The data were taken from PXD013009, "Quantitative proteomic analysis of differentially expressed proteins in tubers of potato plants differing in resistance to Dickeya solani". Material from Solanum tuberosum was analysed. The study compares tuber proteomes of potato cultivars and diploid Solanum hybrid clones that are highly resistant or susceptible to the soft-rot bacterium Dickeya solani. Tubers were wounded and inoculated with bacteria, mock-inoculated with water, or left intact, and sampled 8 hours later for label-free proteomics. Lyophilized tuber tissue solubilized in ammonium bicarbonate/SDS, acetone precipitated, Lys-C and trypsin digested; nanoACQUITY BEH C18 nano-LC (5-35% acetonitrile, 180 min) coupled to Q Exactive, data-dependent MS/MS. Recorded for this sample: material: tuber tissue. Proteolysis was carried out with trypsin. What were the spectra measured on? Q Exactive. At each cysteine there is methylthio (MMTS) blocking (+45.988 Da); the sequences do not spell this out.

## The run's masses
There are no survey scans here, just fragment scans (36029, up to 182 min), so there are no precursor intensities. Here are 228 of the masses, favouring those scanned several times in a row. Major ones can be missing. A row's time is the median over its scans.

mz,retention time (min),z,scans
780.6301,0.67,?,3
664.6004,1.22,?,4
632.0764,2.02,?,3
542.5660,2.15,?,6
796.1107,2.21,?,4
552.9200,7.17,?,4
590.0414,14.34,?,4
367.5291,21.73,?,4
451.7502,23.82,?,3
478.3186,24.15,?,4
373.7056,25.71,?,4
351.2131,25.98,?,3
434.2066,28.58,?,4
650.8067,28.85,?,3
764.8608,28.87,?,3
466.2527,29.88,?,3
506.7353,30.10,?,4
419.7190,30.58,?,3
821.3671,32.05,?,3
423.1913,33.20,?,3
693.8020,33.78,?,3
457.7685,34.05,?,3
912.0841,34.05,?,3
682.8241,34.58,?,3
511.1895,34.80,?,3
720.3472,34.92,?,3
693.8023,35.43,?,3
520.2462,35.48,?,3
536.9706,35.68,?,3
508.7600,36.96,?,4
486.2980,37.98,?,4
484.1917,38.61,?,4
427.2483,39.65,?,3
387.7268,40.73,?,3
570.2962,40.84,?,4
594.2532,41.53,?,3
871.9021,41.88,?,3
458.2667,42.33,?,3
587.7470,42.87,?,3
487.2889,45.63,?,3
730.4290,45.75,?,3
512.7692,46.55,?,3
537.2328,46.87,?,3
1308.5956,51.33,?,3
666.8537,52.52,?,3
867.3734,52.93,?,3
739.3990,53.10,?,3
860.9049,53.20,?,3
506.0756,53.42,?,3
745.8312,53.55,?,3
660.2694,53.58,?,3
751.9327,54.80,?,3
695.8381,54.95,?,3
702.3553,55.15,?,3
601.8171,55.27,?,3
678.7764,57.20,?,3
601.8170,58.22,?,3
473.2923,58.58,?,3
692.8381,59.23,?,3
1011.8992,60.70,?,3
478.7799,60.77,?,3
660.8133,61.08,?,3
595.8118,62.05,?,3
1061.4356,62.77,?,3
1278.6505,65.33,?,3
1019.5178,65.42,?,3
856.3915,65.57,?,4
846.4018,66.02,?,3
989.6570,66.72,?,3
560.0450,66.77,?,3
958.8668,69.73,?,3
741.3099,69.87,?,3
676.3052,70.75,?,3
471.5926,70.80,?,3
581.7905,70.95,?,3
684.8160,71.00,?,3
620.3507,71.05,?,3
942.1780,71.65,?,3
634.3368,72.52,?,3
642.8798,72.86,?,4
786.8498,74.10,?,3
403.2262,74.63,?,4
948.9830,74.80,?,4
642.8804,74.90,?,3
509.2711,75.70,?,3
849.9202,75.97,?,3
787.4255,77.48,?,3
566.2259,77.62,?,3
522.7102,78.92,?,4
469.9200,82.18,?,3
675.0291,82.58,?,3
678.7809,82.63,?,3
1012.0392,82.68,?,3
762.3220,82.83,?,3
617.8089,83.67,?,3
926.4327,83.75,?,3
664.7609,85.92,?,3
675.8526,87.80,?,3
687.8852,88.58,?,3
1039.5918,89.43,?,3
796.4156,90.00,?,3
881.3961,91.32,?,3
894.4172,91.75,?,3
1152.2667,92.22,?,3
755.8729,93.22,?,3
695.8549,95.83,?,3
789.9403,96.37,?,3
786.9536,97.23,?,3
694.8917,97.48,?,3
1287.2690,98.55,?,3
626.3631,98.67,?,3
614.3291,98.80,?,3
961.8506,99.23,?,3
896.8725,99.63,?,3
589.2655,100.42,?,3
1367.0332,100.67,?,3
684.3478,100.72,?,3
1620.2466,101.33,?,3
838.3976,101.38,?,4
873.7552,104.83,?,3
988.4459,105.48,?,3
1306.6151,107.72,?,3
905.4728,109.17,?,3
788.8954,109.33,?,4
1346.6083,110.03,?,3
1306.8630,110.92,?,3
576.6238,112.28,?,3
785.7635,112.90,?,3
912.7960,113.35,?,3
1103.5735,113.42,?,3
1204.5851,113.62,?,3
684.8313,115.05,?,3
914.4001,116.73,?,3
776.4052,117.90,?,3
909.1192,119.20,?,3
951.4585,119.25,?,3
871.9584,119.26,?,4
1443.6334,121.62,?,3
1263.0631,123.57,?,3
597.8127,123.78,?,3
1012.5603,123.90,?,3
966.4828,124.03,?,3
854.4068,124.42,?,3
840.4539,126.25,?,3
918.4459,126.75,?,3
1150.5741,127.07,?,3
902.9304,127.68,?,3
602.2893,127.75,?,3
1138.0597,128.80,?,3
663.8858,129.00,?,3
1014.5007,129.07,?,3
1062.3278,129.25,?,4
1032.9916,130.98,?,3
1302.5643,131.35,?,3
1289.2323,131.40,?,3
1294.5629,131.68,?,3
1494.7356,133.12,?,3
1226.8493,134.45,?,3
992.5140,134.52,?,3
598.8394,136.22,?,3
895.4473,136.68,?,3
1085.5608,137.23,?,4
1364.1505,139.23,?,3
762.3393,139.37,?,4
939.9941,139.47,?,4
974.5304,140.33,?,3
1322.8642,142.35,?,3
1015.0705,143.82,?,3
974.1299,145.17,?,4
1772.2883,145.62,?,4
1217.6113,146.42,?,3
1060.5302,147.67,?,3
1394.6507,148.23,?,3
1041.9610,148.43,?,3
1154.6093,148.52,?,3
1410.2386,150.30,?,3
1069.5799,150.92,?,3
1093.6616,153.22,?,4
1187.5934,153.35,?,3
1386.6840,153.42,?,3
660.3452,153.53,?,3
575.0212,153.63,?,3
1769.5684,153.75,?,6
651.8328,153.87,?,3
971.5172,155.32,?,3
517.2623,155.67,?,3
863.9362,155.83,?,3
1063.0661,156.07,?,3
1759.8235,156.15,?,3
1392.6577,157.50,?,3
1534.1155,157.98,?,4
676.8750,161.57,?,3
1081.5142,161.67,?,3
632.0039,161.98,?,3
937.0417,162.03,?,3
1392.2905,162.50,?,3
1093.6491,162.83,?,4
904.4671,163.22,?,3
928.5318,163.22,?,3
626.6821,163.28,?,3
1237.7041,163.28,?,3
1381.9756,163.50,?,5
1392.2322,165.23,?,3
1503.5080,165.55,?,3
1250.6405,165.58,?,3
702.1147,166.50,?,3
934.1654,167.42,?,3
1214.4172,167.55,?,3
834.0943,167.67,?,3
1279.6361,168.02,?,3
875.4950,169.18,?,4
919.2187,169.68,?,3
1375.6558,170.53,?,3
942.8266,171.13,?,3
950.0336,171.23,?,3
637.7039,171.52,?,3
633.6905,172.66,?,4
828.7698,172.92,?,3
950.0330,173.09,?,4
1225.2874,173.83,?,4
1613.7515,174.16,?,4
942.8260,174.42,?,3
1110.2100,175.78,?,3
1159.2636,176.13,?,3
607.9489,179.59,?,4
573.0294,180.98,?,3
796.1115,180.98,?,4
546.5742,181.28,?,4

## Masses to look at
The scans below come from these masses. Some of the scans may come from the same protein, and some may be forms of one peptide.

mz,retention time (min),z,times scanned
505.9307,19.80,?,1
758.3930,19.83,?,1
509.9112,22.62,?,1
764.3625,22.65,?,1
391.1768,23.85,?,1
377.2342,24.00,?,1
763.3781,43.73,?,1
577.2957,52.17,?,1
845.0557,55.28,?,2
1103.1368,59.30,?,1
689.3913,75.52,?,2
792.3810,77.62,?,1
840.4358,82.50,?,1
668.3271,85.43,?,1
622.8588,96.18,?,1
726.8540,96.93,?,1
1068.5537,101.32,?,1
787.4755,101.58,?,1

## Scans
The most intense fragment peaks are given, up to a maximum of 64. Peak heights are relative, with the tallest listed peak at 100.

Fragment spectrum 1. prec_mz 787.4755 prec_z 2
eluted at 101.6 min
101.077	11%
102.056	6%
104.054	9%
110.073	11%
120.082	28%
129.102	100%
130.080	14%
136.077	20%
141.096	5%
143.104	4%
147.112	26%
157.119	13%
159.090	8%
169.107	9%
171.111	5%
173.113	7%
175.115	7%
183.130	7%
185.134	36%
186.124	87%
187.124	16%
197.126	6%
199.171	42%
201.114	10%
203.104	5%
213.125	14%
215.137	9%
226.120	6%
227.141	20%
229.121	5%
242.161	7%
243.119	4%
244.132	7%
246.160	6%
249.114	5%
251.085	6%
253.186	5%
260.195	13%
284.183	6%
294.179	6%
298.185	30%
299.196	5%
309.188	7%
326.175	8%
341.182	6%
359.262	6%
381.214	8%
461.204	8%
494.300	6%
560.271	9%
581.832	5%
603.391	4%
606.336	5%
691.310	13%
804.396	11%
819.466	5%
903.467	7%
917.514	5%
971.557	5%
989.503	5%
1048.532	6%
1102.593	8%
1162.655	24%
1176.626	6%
Best match: LIGKPEAYVMIVLK
Match probability: 0.90
Competing matches: nothing close
Protein: Macrophage migration inhibitory factor homolog (KY290_023054, A0ABQ7V833)
Peaks accounted for: 102.056 (imm(E)), 104.054 (imm(M)), 129.102 (y1-H2O+), 136.077 (imm(Y)), 147.112 (y1+), 260.195 (y2+), 359.262 (y3+), 581.832 (y10++), 603.391 (y5+), 971.557 (b9+), 1102.593 (b10+), 1162.655 (y10+)

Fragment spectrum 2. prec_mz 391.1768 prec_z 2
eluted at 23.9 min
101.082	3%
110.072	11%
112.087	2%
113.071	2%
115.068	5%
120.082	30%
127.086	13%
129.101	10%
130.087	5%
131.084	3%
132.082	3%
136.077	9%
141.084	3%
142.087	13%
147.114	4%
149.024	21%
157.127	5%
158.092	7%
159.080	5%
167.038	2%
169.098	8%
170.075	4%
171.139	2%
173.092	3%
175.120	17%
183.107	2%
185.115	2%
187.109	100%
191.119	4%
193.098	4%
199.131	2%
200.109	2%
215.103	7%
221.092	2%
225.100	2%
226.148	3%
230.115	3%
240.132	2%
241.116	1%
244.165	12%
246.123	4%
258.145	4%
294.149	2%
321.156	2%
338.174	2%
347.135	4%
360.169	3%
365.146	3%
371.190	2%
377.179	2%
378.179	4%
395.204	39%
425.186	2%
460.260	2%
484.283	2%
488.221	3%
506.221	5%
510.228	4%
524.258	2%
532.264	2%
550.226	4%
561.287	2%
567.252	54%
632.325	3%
Best match: DVGDGYR
Match probability: 0.70
Competing matches: another sequence or form (prob. 0.30)
Protein: Hydroxyproline-rich glycoprotein family protein (KY290_000570, A0ABQ7WJP3), if the peptide is right
Peaks accounted for: 112.087 (imm(R-NH3)), 136.077 (imm(Y)), 158.092 (y1-NH3+), 175.120 (y1+), 187.109 (a2+), 193.098 (internal GY-CO), 215.103 (b2+), 221.092 (internal GY), 321.156 (y2-NH3+), 378.179 (y3-NH3+), 395.204 (y3+), 510.228 (y4+), 550.226 (y5-NH3+), 567.252 (y5+)

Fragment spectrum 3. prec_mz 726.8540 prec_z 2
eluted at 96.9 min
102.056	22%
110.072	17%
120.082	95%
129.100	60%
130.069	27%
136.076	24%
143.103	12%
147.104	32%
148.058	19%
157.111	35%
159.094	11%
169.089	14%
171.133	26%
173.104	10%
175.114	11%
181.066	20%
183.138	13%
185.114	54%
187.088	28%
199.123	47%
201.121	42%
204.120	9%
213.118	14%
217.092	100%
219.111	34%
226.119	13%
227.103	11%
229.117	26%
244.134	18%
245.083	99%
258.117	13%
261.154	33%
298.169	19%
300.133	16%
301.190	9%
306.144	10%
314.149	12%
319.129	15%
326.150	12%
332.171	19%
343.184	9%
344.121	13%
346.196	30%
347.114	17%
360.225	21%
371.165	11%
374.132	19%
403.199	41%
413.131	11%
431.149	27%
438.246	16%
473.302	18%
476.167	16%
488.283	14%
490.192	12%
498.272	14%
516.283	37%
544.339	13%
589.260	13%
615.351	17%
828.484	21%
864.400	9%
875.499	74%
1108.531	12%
Best match: DEEGFPSFALVNK
Match probability: 0.99
Competing matches: nothing close
Protein: Hydroxyproline-rich glycoprotein family protein (KY290_000570, A0ABQ7WJP3)
Peaks accounted for: 120.082 (imm(F)), 129.100 (y1-H2O+), 244.134 (y2-NH3+), 261.154 (y2+), 306.144 (internal SFA), 360.225 (y3+), 413.131 (b4-H2O+), 431.149 (b4+), 438.246 (y8++), 473.302 (y4+), 544.339 (y5+), 875.499 (y8+)

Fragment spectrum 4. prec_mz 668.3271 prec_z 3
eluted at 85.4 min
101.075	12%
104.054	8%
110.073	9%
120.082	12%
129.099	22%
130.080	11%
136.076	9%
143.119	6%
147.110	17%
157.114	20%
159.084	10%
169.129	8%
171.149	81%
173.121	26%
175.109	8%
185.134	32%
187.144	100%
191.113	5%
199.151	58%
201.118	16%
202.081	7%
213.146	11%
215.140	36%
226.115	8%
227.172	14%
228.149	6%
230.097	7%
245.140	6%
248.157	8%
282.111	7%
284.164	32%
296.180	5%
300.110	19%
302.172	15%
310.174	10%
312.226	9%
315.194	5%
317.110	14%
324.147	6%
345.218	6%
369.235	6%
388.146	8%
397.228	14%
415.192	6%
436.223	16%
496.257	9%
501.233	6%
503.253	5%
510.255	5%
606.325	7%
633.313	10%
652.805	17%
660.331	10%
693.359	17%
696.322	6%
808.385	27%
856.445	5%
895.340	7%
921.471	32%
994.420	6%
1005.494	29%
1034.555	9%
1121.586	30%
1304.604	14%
Best match: VVLASNDPSDPFQHWYK
Match probability: 0.90
Competing matches: nothing close
Protein: Hydroxyproline-rich glycoprotein family protein (KY290_000570, A0ABQ7WJP3)
Peaks accounted for: 110.073 (imm(H)), 120.082 (imm(F)), 136.076 (imm(Y)), 171.149 (a2+), 310.174 (y2+), 312.226 (b3+), 317.110 (internal SND), 388.146 (internal ASND), 496.257 (y3+), 503.253 (y7++), 633.313 (y4+), 652.805 (y10++), 696.322 (internal PFQHW), 1005.494 (y7+), 1304.604 (y10+)
Another precursor seems to contribute: TLSIIDSGIGMTK (2+, m/z 668.36): 215.140 (b2+), 302.172 (b3+), 436.223 (y4+), 606.325 (y6+), 693.359 (y7+), 808.385 (y8+), 921.471 (y9+), 1034.555 (y10+), 1121.586 (y11+)

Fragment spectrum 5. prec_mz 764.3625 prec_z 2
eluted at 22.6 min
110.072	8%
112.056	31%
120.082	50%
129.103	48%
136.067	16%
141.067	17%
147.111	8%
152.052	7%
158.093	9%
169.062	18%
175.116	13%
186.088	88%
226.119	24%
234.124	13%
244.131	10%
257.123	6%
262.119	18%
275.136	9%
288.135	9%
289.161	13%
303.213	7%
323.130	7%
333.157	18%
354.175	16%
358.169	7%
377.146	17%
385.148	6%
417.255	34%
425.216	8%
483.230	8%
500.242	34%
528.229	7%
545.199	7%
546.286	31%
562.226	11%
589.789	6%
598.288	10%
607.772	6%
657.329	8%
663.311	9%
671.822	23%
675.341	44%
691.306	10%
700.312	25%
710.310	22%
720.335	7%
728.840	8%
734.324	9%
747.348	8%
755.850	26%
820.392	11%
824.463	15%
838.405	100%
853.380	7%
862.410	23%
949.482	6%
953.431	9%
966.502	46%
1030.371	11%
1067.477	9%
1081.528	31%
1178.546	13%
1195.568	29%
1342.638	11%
Best match: ANFNDKYEENRK
Match probability: 0.99
Competing matches: nothing close
Protein: 60S ribosomal protein L7a (KY290_028565, A0ABQ7UK54)
Peaks accounted for: 120.082 (imm(F)), 129.103 (y1-H2O+), 147.111 (y1+), 158.093 (a2+), 169.062 (b2-NH3+), 186.088 (b2+), 234.124 (internal NF-CO), 244.131 (internal DK), 262.119 (internal NF), 303.213 (y2+), 333.157 (b3+), 358.169 (internal NDK), 377.146 (internal FND), 417.255 (y3+), 545.199 (b5-NH3+), 562.226 (b5+), 598.288 (y9++), 657.329 (y5-H2O+), 663.311 (y10-NH3++), 671.822 (y10++), 675.341 (y5+), 691.306 (b11++), 720.335 (y11-NH3++), 728.840 (y11++), 755.850 (precursor-NH3++), 820.392 (y6-H2O+), 838.405 (y6+), 853.380 (b7+), 949.482 (y7-NH3+), 966.502 (y7+), 1081.528 (y8+), 1178.546 (y9-NH3+), 1195.568 (y9+), 1342.638 (y10+)

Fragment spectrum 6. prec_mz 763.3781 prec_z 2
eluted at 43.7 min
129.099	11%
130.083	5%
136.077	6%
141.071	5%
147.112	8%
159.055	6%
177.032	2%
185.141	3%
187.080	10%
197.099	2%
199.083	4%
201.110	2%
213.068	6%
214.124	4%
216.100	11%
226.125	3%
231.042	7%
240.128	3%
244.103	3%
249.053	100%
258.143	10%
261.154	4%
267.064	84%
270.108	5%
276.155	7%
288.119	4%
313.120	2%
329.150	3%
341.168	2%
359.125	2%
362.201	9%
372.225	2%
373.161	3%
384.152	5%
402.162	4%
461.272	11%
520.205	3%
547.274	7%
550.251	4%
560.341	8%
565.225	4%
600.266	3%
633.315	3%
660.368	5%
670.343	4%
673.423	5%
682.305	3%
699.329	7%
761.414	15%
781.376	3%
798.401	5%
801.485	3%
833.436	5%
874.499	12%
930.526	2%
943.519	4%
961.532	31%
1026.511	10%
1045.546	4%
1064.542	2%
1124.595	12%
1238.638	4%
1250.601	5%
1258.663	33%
Best match: ADTNYSLTIRDEK
Match probability: 0.99
Competing matches: nothing close
Protein: Hydroxyproline-rich glycoprotein family protein (KY290_000570, A0ABQ7WJP3)
Peaks accounted for: 136.077 (imm(Y)), 147.112 (y1+), 258.143 (y2-H2O+), 270.108 (b3-H2O+), 276.155 (y2+), 288.119 (b3+), 384.152 (b4-H2O+), 402.162 (b4+), 565.225 (b5+), 660.368 (y5+), 670.343 (y11++), 761.414 (y6+), 874.499 (y7+), 943.519 (y8-H2O+), 961.532 (y8+), 1124.595 (y9+), 1238.638 (y10+), 1250.601 (b11+)

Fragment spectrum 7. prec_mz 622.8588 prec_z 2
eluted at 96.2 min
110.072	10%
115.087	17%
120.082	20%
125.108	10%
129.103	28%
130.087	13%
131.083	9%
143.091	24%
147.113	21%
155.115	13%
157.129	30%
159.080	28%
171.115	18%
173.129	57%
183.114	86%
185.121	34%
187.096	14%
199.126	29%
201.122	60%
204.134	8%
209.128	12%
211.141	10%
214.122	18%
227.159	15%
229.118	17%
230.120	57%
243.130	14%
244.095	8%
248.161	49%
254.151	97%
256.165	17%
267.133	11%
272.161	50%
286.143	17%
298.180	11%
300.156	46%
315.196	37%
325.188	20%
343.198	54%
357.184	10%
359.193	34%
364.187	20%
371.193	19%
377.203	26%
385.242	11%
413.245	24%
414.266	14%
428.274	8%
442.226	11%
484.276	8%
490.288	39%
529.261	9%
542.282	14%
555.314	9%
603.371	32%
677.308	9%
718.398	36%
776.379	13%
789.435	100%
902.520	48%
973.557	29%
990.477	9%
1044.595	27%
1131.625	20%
Best match: LSAAIADILETK
Match probability: 0.99
Competing matches: nothing close
Protein: Macrophage migration inhibitory factor homolog (KY290_023054, A0ABQ7V833)
Peaks accounted for: 129.103 (y1-H2O+), 130.087 (y1-NH3+), 147.113 (y1+), 173.129 (a2+), 183.114 (b2-H2O+), 201.122 (b2+), 229.118 (internal DI), 248.161 (y2+), 254.151 (b3-H2O+), 256.165 (internal AAI), 272.161 (b3+), 300.156 (internal IAD), 325.188 (b4-H2O+), 343.198 (b4+), 359.193 (y3-H2O+), 371.193 (internal AIAD), 377.203 (y3+), 490.288 (y4+), 603.371 (y5+), 718.398 (y6+), 789.435 (y7+), 902.520 (y8+), 973.557 (y9+), 1044.595 (y10+), 1131.625 (y11+)

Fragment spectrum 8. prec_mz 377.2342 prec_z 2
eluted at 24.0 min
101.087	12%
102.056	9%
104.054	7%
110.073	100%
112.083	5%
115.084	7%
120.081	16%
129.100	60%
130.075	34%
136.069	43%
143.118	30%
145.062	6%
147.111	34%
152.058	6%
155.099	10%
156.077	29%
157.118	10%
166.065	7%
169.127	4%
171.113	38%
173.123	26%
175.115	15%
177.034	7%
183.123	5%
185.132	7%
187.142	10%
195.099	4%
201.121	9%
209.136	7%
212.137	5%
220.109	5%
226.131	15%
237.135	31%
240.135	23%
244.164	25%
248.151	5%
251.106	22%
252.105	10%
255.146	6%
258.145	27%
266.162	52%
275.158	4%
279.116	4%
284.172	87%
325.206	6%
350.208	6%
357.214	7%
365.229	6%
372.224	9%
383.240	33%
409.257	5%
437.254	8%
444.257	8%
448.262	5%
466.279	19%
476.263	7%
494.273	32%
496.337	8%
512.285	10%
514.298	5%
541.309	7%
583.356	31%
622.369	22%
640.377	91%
Best match: LGSIVHK
Match probability: 0.99
Competing matches: nothing close
Protein: 60S ribosomal protein L7a (KY290_028565, A0ABQ7UK54)
Peaks accounted for: 110.073 (imm(H)), 143.118 (a2+), 145.062 (internal GS), 147.111 (y1+), 171.113 (b2+), 237.135 (internal VH), 240.135 (b3-H2O+), 258.145 (b3+), 266.162 (y2-H2O+), 284.172 (y2+), 357.214 (internal GSIV), 365.229 (y3-H2O+), 383.240 (y3+), 437.254 (internal SIVH), 583.356 (y5+), 622.369 (y6-H2O+), 640.377 (y6+)

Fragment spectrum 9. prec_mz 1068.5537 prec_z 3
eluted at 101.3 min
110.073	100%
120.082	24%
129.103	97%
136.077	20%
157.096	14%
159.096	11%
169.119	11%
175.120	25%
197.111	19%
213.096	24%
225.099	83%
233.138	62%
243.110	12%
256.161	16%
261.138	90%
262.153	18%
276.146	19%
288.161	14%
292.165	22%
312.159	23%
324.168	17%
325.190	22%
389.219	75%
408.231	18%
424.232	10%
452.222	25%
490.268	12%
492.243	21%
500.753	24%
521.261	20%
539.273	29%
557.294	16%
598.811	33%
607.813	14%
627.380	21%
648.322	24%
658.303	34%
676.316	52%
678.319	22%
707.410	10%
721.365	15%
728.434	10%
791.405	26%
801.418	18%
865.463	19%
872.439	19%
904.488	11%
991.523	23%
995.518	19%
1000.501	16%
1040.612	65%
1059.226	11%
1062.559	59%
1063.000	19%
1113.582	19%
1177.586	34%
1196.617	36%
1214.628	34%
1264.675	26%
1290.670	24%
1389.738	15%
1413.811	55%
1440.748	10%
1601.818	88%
Best match: HSVGASHPVQLTPYKPDVLDASILWTESR
Match probability: 0.99
Competing matches: nothing close
Protein: Hydroxyproline-rich glycoprotein family protein (KY290_000570, A0ABQ7WJP3)
Peaks accounted for: 110.073 (imm(H)), 129.103 (internal VG-CO), 136.077 (imm(Y)), 157.096 (internal VG), 175.120 (y1+), 225.099 (b2+), 262.153 (y2+), 292.165 (internal YK), 324.168 (b3+), 325.190 (internal PVQ), 389.219 (internal PYK), 424.232 (a5+), 452.222 (b5+), 490.268 (internal TPYK), 492.243 (y4+), 500.753 (b10++), 557.294 (b11++), 598.811 (b12-H2O++), 607.813 (b12++), 648.322 (a7+), 658.303 (b7-H2O+), 676.316 (b7+), 678.319 (y5+), 791.405 (y6+), 801.418 (y14++), 865.463 (y15++), 872.439 (b9+), 904.488 (y7+), 991.523 (y8+), 995.518 (y17++), 1000.501 (b10+), 1062.559 (y9+), 1113.582 (b11+), 1177.586 (y10+), 1196.617 (b12-H2O+), 1214.628 (b12+), 1264.675 (y22++), 1290.670 (y11+), 1389.738 (y12+), 1440.748 (y26++), 1601.818 (y14+)
Another precursor seems to contribute: IFFANQPYLPSKTPELLR (2+, m/z 1067.59): 408.231 (b3+), 627.380 (y5+), 721.365 (b6+), 728.434 (y6+), 1040.612 (y9+), 1413.811 (y12+)

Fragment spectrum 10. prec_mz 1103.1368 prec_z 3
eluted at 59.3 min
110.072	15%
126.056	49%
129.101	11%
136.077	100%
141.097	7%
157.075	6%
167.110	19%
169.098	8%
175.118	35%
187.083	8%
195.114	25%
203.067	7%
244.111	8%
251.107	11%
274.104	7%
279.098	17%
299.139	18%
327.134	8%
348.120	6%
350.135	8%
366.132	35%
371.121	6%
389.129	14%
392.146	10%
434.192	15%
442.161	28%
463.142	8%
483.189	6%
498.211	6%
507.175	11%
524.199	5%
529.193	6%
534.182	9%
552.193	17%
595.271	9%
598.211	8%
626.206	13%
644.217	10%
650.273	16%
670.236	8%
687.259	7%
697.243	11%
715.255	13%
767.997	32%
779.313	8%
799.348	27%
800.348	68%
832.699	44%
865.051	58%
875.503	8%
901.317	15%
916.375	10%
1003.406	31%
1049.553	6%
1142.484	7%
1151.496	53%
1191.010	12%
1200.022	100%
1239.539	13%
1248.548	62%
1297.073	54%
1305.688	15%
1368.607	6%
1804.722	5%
Best match: SDYYDAPPPPPTSDYSSVEHVSHESESGDR
Match probability: 0.99
Competing matches: nothing close
Protein: Hydroxyproline-rich glycoprotein family protein (KY290_000570, A0ABQ7WJP3)
Peaks accounted for: 110.072 (imm(H)), 136.077 (imm(Y)), 169.098 (internal AP), 175.118 (y1+), 195.114 (internal PP), 203.067 (b2+), 274.104 (internal ESG), 279.098 (internal DY), 299.139 (internal YY-CO), 327.134 (internal YY), 348.120 (b3-H2O+), 350.135 (internal YDA), 366.132 (b3+), 389.129 (internal ESGD), 442.161 (internal DYY), 529.193 (b4+), 595.271 (internal PPPTSD), 626.206 (b5-H2O+), 644.217 (b5+), 650.273 (y6+), 687.259 (a6+), 697.243 (b6-H2O+), 715.255 (b6+), 779.313 (y7+), 916.375 (y8+), 1003.406 (y9+), 1142.484 (y21-H2O++), 1151.496 (y21++), 1191.010 (y22-H2O++), 1200.022 (y22++), 1239.539 (y11+), 1248.548 (y23++), 1297.073 (y24++)

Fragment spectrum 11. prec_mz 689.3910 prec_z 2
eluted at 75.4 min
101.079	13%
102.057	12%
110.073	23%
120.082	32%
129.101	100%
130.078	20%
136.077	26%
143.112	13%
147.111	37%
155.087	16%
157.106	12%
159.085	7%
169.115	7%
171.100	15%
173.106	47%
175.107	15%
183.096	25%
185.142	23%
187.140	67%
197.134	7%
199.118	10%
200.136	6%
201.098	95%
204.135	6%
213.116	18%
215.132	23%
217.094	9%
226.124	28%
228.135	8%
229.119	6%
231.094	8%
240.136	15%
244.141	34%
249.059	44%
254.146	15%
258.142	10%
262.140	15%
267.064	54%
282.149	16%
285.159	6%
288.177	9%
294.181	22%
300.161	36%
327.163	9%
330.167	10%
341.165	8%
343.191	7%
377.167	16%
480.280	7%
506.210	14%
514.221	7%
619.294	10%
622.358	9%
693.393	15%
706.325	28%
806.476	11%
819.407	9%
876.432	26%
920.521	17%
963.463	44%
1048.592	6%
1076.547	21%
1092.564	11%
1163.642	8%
Best match: TLDKNLATNLFK
Match probability: 0.90
Competing matches: nothing close
Protein: 60S ribosomal protein L7a (KY290_028565, A0ABQ7UK54)
Peaks accounted for: 120.082 (imm(F)), 129.101 (y1-H2O+), 147.111 (y1+), 294.181 (y2+), 330.167 (b3+), 622.358 (y5+), 693.393 (y6+), 806.476 (y7+), 920.521 (y8+), 1163.642 (y10+)

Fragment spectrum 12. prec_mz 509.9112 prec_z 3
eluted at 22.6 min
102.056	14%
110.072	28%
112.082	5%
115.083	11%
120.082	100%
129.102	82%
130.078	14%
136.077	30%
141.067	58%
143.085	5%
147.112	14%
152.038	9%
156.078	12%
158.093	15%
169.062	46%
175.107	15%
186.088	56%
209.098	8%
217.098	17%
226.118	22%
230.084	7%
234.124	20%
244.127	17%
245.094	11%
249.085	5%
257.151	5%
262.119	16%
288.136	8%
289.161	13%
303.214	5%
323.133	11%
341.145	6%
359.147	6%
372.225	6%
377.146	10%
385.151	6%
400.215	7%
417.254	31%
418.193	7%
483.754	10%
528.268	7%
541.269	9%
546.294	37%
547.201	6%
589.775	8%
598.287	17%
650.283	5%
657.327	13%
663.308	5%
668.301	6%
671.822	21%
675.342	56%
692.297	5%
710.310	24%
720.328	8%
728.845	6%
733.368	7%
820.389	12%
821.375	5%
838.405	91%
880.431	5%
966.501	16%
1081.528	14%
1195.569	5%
The same neutral mass as scan 5, in a different charge state and at about the same time. Recurring here: that scan's y5+, y6+, y7+, y8+, y9+, y9++, y10++ and y11++.
Best match: ANFNDKYEENRK
Match probability: 0.99
Competing matches: nothing close
Protein: 60S ribosomal protein L7a (KY290_028565, A0ABQ7UK54)
Peaks accounted for: 102.056 (imm(E)), 120.082 (imm(F)), 129.102 (y1-H2O+), 136.077 (imm(Y)), 147.112 (y1+), 158.093 (a2+), 169.062 (b2-NH3+), 186.088 (b2+), 234.124 (internal NF-CO), 244.127 (internal DK), 262.119 (internal NF), 303.214 (y2+), 377.146 (internal FND), 417.254 (y3+), 418.193 (b7-H2O++), 483.754 (y7++), 541.269 (y8++), 546.294 (y4+), 589.775 (y9-NH3++), 598.287 (y9++), 657.327 (y5-H2O+), 663.308 (y10-NH3++), 671.822 (y10++), 675.342 (y5+), 720.328 (y11-NH3++), 728.845 (y11++), 820.389 (y6-H2O+), 821.375 (y6-NH3+), 838.405 (y6+), 966.501 (y7+), 1081.528 (y8+), 1195.569 (y9+)

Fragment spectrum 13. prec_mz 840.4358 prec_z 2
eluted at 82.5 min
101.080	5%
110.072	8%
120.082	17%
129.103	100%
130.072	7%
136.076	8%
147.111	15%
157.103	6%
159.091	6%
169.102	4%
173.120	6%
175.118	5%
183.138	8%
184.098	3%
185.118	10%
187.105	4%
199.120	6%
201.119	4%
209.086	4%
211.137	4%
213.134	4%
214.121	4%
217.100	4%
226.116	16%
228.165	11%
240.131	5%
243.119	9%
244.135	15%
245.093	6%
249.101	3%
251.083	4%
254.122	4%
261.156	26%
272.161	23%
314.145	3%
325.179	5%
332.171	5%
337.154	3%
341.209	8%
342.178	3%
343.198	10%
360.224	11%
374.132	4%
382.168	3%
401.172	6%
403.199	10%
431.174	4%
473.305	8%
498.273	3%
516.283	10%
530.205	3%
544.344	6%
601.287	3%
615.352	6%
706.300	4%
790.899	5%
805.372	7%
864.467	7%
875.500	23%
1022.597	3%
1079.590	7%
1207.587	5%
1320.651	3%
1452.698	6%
Relative to scan 3, the neutral mass is about 227.16 Da heavier. The peaks in common include scan 3's y2+, y3+, y4+, y5+ and y8+.
Best match: VKDEEGFPSFALVNK
Match probability: 0.99
Competing matches: nothing close
Protein: Hydroxyproline-rich glycoprotein family protein (KY290_000570, A0ABQ7WJP3)
Peaks accounted for: 120.082 (imm(F)), 129.103 (y1-H2O+), 147.111 (y1+), 261.156 (y2+), 343.198 (b3+), 360.224 (y3+), 403.199 (internal PSFA), 473.305 (y4+), 516.283 (internal PSFAL), 544.344 (y5+), 601.287 (b5+), 615.352 (internal PSFALV), 790.899 (y14++), 805.372 (b7+), 875.500 (y8+), 1079.590 (y10+), 1320.651 (b12+), 1452.698 (y13+)

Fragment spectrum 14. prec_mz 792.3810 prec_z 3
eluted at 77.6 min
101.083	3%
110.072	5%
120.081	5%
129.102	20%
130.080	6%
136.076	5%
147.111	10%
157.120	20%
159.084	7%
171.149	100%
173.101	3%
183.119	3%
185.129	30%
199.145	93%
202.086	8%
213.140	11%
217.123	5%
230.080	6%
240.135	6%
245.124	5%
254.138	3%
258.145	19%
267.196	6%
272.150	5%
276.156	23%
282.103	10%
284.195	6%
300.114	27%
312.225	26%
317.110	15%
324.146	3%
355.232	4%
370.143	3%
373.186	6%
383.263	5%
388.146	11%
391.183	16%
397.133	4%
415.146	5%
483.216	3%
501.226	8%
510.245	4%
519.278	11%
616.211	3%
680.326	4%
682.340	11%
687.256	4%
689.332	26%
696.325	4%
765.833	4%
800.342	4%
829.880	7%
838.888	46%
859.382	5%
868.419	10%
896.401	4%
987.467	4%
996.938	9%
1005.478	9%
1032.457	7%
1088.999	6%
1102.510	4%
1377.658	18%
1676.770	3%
Relative to scan 4, this peptide measures about 372.16 Da heavier. The peaks in common include that scan's b3+. Shifted by that mass, divided by the ion's charge: that scan's y2+ to 682.340 (y5+ here), y3+ to 868.419 (y6+ here), y4+ to 1005.478 (y7+ here), y7+ to 1377.658 (y10+ here), y7++ to 689.332 (y10++ here).
Best match: VVLASNDPSDPFQHWYKDEK
Match probability: 0.99
Competing matches: nothing close
Protein: Hydroxyproline-rich glycoprotein family protein (KY290_000570, A0ABQ7WJP3)
Peaks accounted for: 110.072 (imm(H)), 120.081 (imm(F)), 129.102 (y1-H2O+), 136.076 (imm(Y)), 147.111 (y1+), 171.149 (a2+), 185.129 (internal LA), 199.145 (b2+), 258.145 (y2-H2O+), 276.156 (y2+), 284.195 (internal VLA), 312.225 (b3+), 317.110 (internal SND), 324.146 (internal HW), 373.186 (internal PFQ), 383.263 (b4+), 388.146 (internal ASND), 391.183 (y3+), 415.146 (internal DPSD), 510.245 (internal PFQH), 519.278 (y4+), 680.326 (y10-H2O++), 682.340 (y5+), 689.332 (y10++), 696.325 (internal PFQHW), 829.880 (y13-H2O++), 838.888 (y13++), 859.382 (internal PFQHWY), 868.419 (y6+), 896.401 (y14++), 987.467 (y7-H2O+), 996.938 (y16++), 1005.478 (y7+), 1032.457 (y17++), 1088.999 (y18++), 1377.658 (y10+), 1676.770 (y13+)

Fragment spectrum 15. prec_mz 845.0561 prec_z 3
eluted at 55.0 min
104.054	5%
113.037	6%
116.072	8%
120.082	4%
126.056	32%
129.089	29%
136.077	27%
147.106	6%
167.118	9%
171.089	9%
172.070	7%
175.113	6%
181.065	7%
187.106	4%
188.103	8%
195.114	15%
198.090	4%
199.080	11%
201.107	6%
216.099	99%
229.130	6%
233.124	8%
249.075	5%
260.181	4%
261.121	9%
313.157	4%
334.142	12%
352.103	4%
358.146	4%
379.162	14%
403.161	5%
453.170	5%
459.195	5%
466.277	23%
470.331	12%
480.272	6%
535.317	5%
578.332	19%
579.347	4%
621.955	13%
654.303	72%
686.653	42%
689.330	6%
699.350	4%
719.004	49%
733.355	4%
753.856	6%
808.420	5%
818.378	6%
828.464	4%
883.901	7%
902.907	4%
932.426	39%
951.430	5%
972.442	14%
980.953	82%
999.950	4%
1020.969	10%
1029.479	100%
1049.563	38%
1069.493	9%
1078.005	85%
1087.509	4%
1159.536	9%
Best match: TNYPPPPMEENYGGSYNRPPPR
Match probability: 0.90
Competing matches: nothing close
Protein: Hydroxyproline-rich glycoprotein family protein (KY290_000570, A0ABQ7WJP3)
Peaks accounted for: 104.054 (imm(M)), 136.077 (imm(Y)), 167.118 (internal PP-CO), 188.103 (a2+), 195.114 (internal PP), 198.090 (b2-H2O+), 216.099 (b2+), 358.146 (internal PME), 379.162 (b3+), 466.277 (y4+), 719.004 (y19+++), 753.856 (y13++), 818.378 (y14++), 883.901 (y15++), 932.426 (y16++), 972.442 (y17-NH3++), 980.953 (y17++), 1020.969 (y18-NH3++), 1029.479 (y18++), 1069.493 (y19-NH3++), 1078.005 (y19++), 1159.536 (y20++)

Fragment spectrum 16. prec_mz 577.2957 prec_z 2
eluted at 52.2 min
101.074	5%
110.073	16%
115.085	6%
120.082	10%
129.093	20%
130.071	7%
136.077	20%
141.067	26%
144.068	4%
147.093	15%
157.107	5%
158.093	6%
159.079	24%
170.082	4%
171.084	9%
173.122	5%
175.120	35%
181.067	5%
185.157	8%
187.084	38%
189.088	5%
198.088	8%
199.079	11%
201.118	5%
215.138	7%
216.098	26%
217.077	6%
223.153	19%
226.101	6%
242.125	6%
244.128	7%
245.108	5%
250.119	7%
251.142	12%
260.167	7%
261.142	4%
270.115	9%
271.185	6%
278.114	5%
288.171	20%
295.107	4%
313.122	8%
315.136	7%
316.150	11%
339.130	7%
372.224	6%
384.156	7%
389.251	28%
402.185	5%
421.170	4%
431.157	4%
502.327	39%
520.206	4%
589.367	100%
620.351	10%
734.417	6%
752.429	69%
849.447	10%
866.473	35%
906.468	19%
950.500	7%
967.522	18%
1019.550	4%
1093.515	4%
Relative to scan 6, the neutral mass is about 372.16 Da lighter. Moved by the same mass: scan 6's y6+ to 389.251 (y3+ here), y8+ to 589.367 (y5+ here), y9+ to 752.429 (y6+ here), y10+ to 866.473 (y7+ here).
Best match: ADTNYSLTIR
Match probability: 0.99
Competing matches: nothing close
Protein: Hydroxyproline-rich glycoprotein family protein (KY290_000570, A0ABQ7WJP3)
Peaks accounted for: 136.077 (imm(Y)), 157.107 (y1-H2O+), 158.093 (y1-NH3+), 159.079 (a2+), 175.120 (y1+), 198.088 (internal TN-H2O), 215.138 (internal LT), 216.098 (internal TN), 250.119 (internal NY-CO), 278.114 (internal NY), 372.224 (y3-NH3+), 389.251 (y3+), 589.367 (y5+), 734.417 (y6-H2O+), 752.429 (y6+), 849.447 (y7-NH3+), 866.473 (y7+), 950.500 (y8-NH3+), 967.522 (y8+)

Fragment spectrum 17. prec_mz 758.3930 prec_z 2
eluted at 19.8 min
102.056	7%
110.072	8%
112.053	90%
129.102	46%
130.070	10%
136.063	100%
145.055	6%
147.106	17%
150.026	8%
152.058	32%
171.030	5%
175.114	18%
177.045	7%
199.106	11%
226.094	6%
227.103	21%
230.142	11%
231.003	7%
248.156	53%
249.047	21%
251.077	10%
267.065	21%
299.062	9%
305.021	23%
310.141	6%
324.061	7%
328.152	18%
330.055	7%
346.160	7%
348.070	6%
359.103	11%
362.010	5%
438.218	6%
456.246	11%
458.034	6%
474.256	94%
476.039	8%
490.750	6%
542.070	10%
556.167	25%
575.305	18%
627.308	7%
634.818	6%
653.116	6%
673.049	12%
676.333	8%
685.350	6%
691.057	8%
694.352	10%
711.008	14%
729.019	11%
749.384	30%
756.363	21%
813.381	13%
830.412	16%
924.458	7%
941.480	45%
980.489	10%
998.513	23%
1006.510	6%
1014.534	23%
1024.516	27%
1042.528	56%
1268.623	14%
Best match: RAQAEAEGKTPETK
Match probability: 0.90
Competing matches: nothing close
Protein: 60S ribosomal protein L7a (KY290_028565, A0ABQ7UK54)
Peaks accounted for: 102.056 (imm(E)), 129.102 (y1-H2O+), 310.141 (internal TPE-H2O), 328.152 (internal TPE), 456.246 (y4-H2O+), 474.256 (y4+), 575.305 (y5+), 634.818 (b12++), 676.333 (b13-H2O++), 749.384 (precursor-H2O++), 756.363 (b7+), 813.381 (b8+), 924.458 (b9-NH3+), 941.480 (b9+), 1014.534 (a10+), 1024.516 (b10-H2O+), 1042.528 (b10+), 1268.623 (b12+)

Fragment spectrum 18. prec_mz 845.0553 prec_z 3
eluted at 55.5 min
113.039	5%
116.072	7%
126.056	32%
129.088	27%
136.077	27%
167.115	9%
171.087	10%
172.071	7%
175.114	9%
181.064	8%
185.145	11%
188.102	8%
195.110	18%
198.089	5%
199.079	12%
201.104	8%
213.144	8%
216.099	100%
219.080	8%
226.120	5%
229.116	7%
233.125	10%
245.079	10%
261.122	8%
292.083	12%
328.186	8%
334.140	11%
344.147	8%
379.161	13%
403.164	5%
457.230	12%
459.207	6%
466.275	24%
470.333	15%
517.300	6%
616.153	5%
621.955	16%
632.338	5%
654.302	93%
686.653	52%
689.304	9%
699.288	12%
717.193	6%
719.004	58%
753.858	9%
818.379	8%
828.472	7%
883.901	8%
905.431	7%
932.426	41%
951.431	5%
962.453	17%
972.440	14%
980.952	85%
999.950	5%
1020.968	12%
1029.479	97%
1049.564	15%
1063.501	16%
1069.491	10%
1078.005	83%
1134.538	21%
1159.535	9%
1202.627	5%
The same precursor as scan 15. The peaks in common include that scan's y14++, y15++, y16++, y17++, y18++, y19++, y19+++ and y20++.
Best match: TNYPPPPMEENYGGSYNRPPPR
Match probability: 0.90
Competing matches: nothing close
Protein: Hydroxyproline-rich glycoprotein family protein (KY290_000570, A0ABQ7WJP3)
Peaks accounted for: 136.077 (imm(Y)), 188.102 (a2+), 198.089 (b2-H2O+), 216.099 (b2+), 261.122 (internal YP), 379.161 (b3+), 466.275 (y4+), 719.004 (y19+++), 753.858 (y13++), 818.379 (y14++), 883.901 (y15++), 932.426 (y16++), 972.440 (y17-NH3++), 980.952 (y17++), 1020.968 (y18-NH3++), 1029.479 (y18++), 1069.491 (y19-NH3++), 1078.005 (y19++), 1159.535 (y20++)

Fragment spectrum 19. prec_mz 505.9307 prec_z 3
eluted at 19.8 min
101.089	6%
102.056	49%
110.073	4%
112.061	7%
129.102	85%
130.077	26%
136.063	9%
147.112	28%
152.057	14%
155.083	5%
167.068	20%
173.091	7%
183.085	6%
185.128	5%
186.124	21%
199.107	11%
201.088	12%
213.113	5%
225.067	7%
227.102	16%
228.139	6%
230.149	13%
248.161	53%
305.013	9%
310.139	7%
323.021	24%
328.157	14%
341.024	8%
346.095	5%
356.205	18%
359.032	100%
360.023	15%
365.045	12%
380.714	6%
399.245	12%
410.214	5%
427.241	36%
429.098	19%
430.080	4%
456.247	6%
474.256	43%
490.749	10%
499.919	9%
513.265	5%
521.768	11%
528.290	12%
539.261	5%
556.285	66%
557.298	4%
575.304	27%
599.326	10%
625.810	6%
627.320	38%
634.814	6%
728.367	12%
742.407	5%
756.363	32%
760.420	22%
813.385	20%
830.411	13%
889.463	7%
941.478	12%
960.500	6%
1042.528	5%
Same neutral mass as scan 17, at another charge and at about the same time. The peaks in common include scan 17's b7+, b8+, b9+, b10+, b12++, y4+ and y5+.
Best match: RAQAEAEGKTPETK
Match probability: 0.99
Competing matches: nothing close
Protein: 60S ribosomal protein L7a (KY290_028565, A0ABQ7UK54)
Peaks accounted for: 102.056 (imm(E)), 129.102 (y1-H2O+), 147.112 (y1+), 173.091 (internal AE-CO), 186.124 (internal GK), 199.107 (internal TP), 201.088 (internal AE), 227.102 (internal PE), 230.149 (y2-H2O+), 248.161 (y2+), 356.205 (b3+), 380.714 (y7++), 399.245 (a4+), 410.214 (b4-NH3+), 427.241 (b4+), 456.247 (y4-H2O+), 474.256 (y4+), 521.768 (b10++), 528.290 (a5+), 539.261 (b5-NH3+), 556.285 (b5+), 557.298 (y5-H2O+), 575.304 (y5+), 599.326 (a6+), 625.810 (b12-H2O++), 627.320 (b6+), 634.814 (b12++), 728.367 (a7+), 742.407 (y7-H2O+), 756.363 (b7+), 760.420 (y7+), 813.385 (b8+), 889.463 (y8+), 941.478 (b9+), 960.500 (y9+), 1042.528 (b10+)

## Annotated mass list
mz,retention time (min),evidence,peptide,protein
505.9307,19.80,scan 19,RAQAEAEGKTPETK,60S ribosomal protein L7a (A0ABQ7UK54)
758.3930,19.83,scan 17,RAQAEAEGKTPETK,60S ribosomal protein L7a (A0ABQ7UK54)
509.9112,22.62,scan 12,ANFNDKYEENRK,60S ribosomal protein L7a (A0ABQ7UK54)
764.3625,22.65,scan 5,ANFNDKYEENRK,60S ribosomal protein L7a (A0ABQ7UK54)
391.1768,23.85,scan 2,DVGDGYR (uncertain),"Hydroxyproline-rich glycoprotein family protein (A0ABQ7WJP3), if the peptide is right"
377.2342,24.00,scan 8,LGSIVHK,60S ribosomal protein L7a (A0ABQ7UK54)
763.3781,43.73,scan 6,ADTNYSLTIRDEK,Hydroxyproline-rich glycoprotein family protein (A0ABQ7WJP3)
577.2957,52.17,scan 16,ADTNYSLTIR,Hydroxyproline-rich glycoprotein family protein (A0ABQ7WJP3)
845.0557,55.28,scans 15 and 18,TNYPPPPMEENYGGSYNRPPPR,Hydroxyproline-rich glycoprotein family protein (A0ABQ7WJP3)
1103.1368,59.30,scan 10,SDYYDAPPPPPTSDYSSVEHVSHESESGDR,Hydroxyproline-rich glycoprotein family protein (A0ABQ7WJP3)
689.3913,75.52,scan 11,TLDKNLATNLFK,60S ribosomal protein L7a (A0ABQ7UK54)
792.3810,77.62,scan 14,VVLASNDPSDPFQHWYKDEK,Hydroxyproline-rich glycoprotein family protein (A0ABQ7WJP3)
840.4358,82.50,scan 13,VKDEEGFPSFALVNK,Hydroxyproline-rich glycoprotein family protein (A0ABQ7WJP3)
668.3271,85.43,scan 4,VVLASNDPSDPFQHWYK,Hydroxyproline-rich glycoprotein family protein (A0ABQ7WJP3)
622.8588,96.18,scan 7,LSAAIADILETK,Macrophage migration inhibitory factor homolog (A0ABQ7V833)
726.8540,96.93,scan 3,DEEGFPSFALVNK,Hydroxyproline-rich glycoprotein family protein (A0ABQ7WJP3)
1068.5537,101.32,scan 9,HSVGASHPVQLTPYKPDVLDASILWTESR,Hydroxyproline-rich glycoprotein family protein (A0ABQ7WJP3)
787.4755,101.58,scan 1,LIGKPEAYVMIVLK,Macrophage migration inhibitory factor homolog (A0ABQ7V833)

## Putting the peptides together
- Scans 1 and 7: 2 peptides of Macrophage migration inhibitory factor homolog (KY290_023054, A0ABQ7V833). These scans cover residues 31-44 and 77-88 of its 115 residues.
- Scans 3, 4, 6, 9, 10, 13, 14, 15, 16 and 18: 9 peptides of Hydroxyproline-rich glycoprotein family protein (KY290_000570, A0ABQ7WJP3). These scans cover residues 83-134, 170-202, 207-221 and 229-257 of its 321 residues. Scan 2 may belong here too.
- Scans 5, 8, 11, 12, 17 and 19: 4 peptides of 60S ribosomal protein L7a (KY290_028565, A0ABQ7UK54). These scans cover residues 82-93, 113-126, 185-191 and 219-230 of its 261 residues.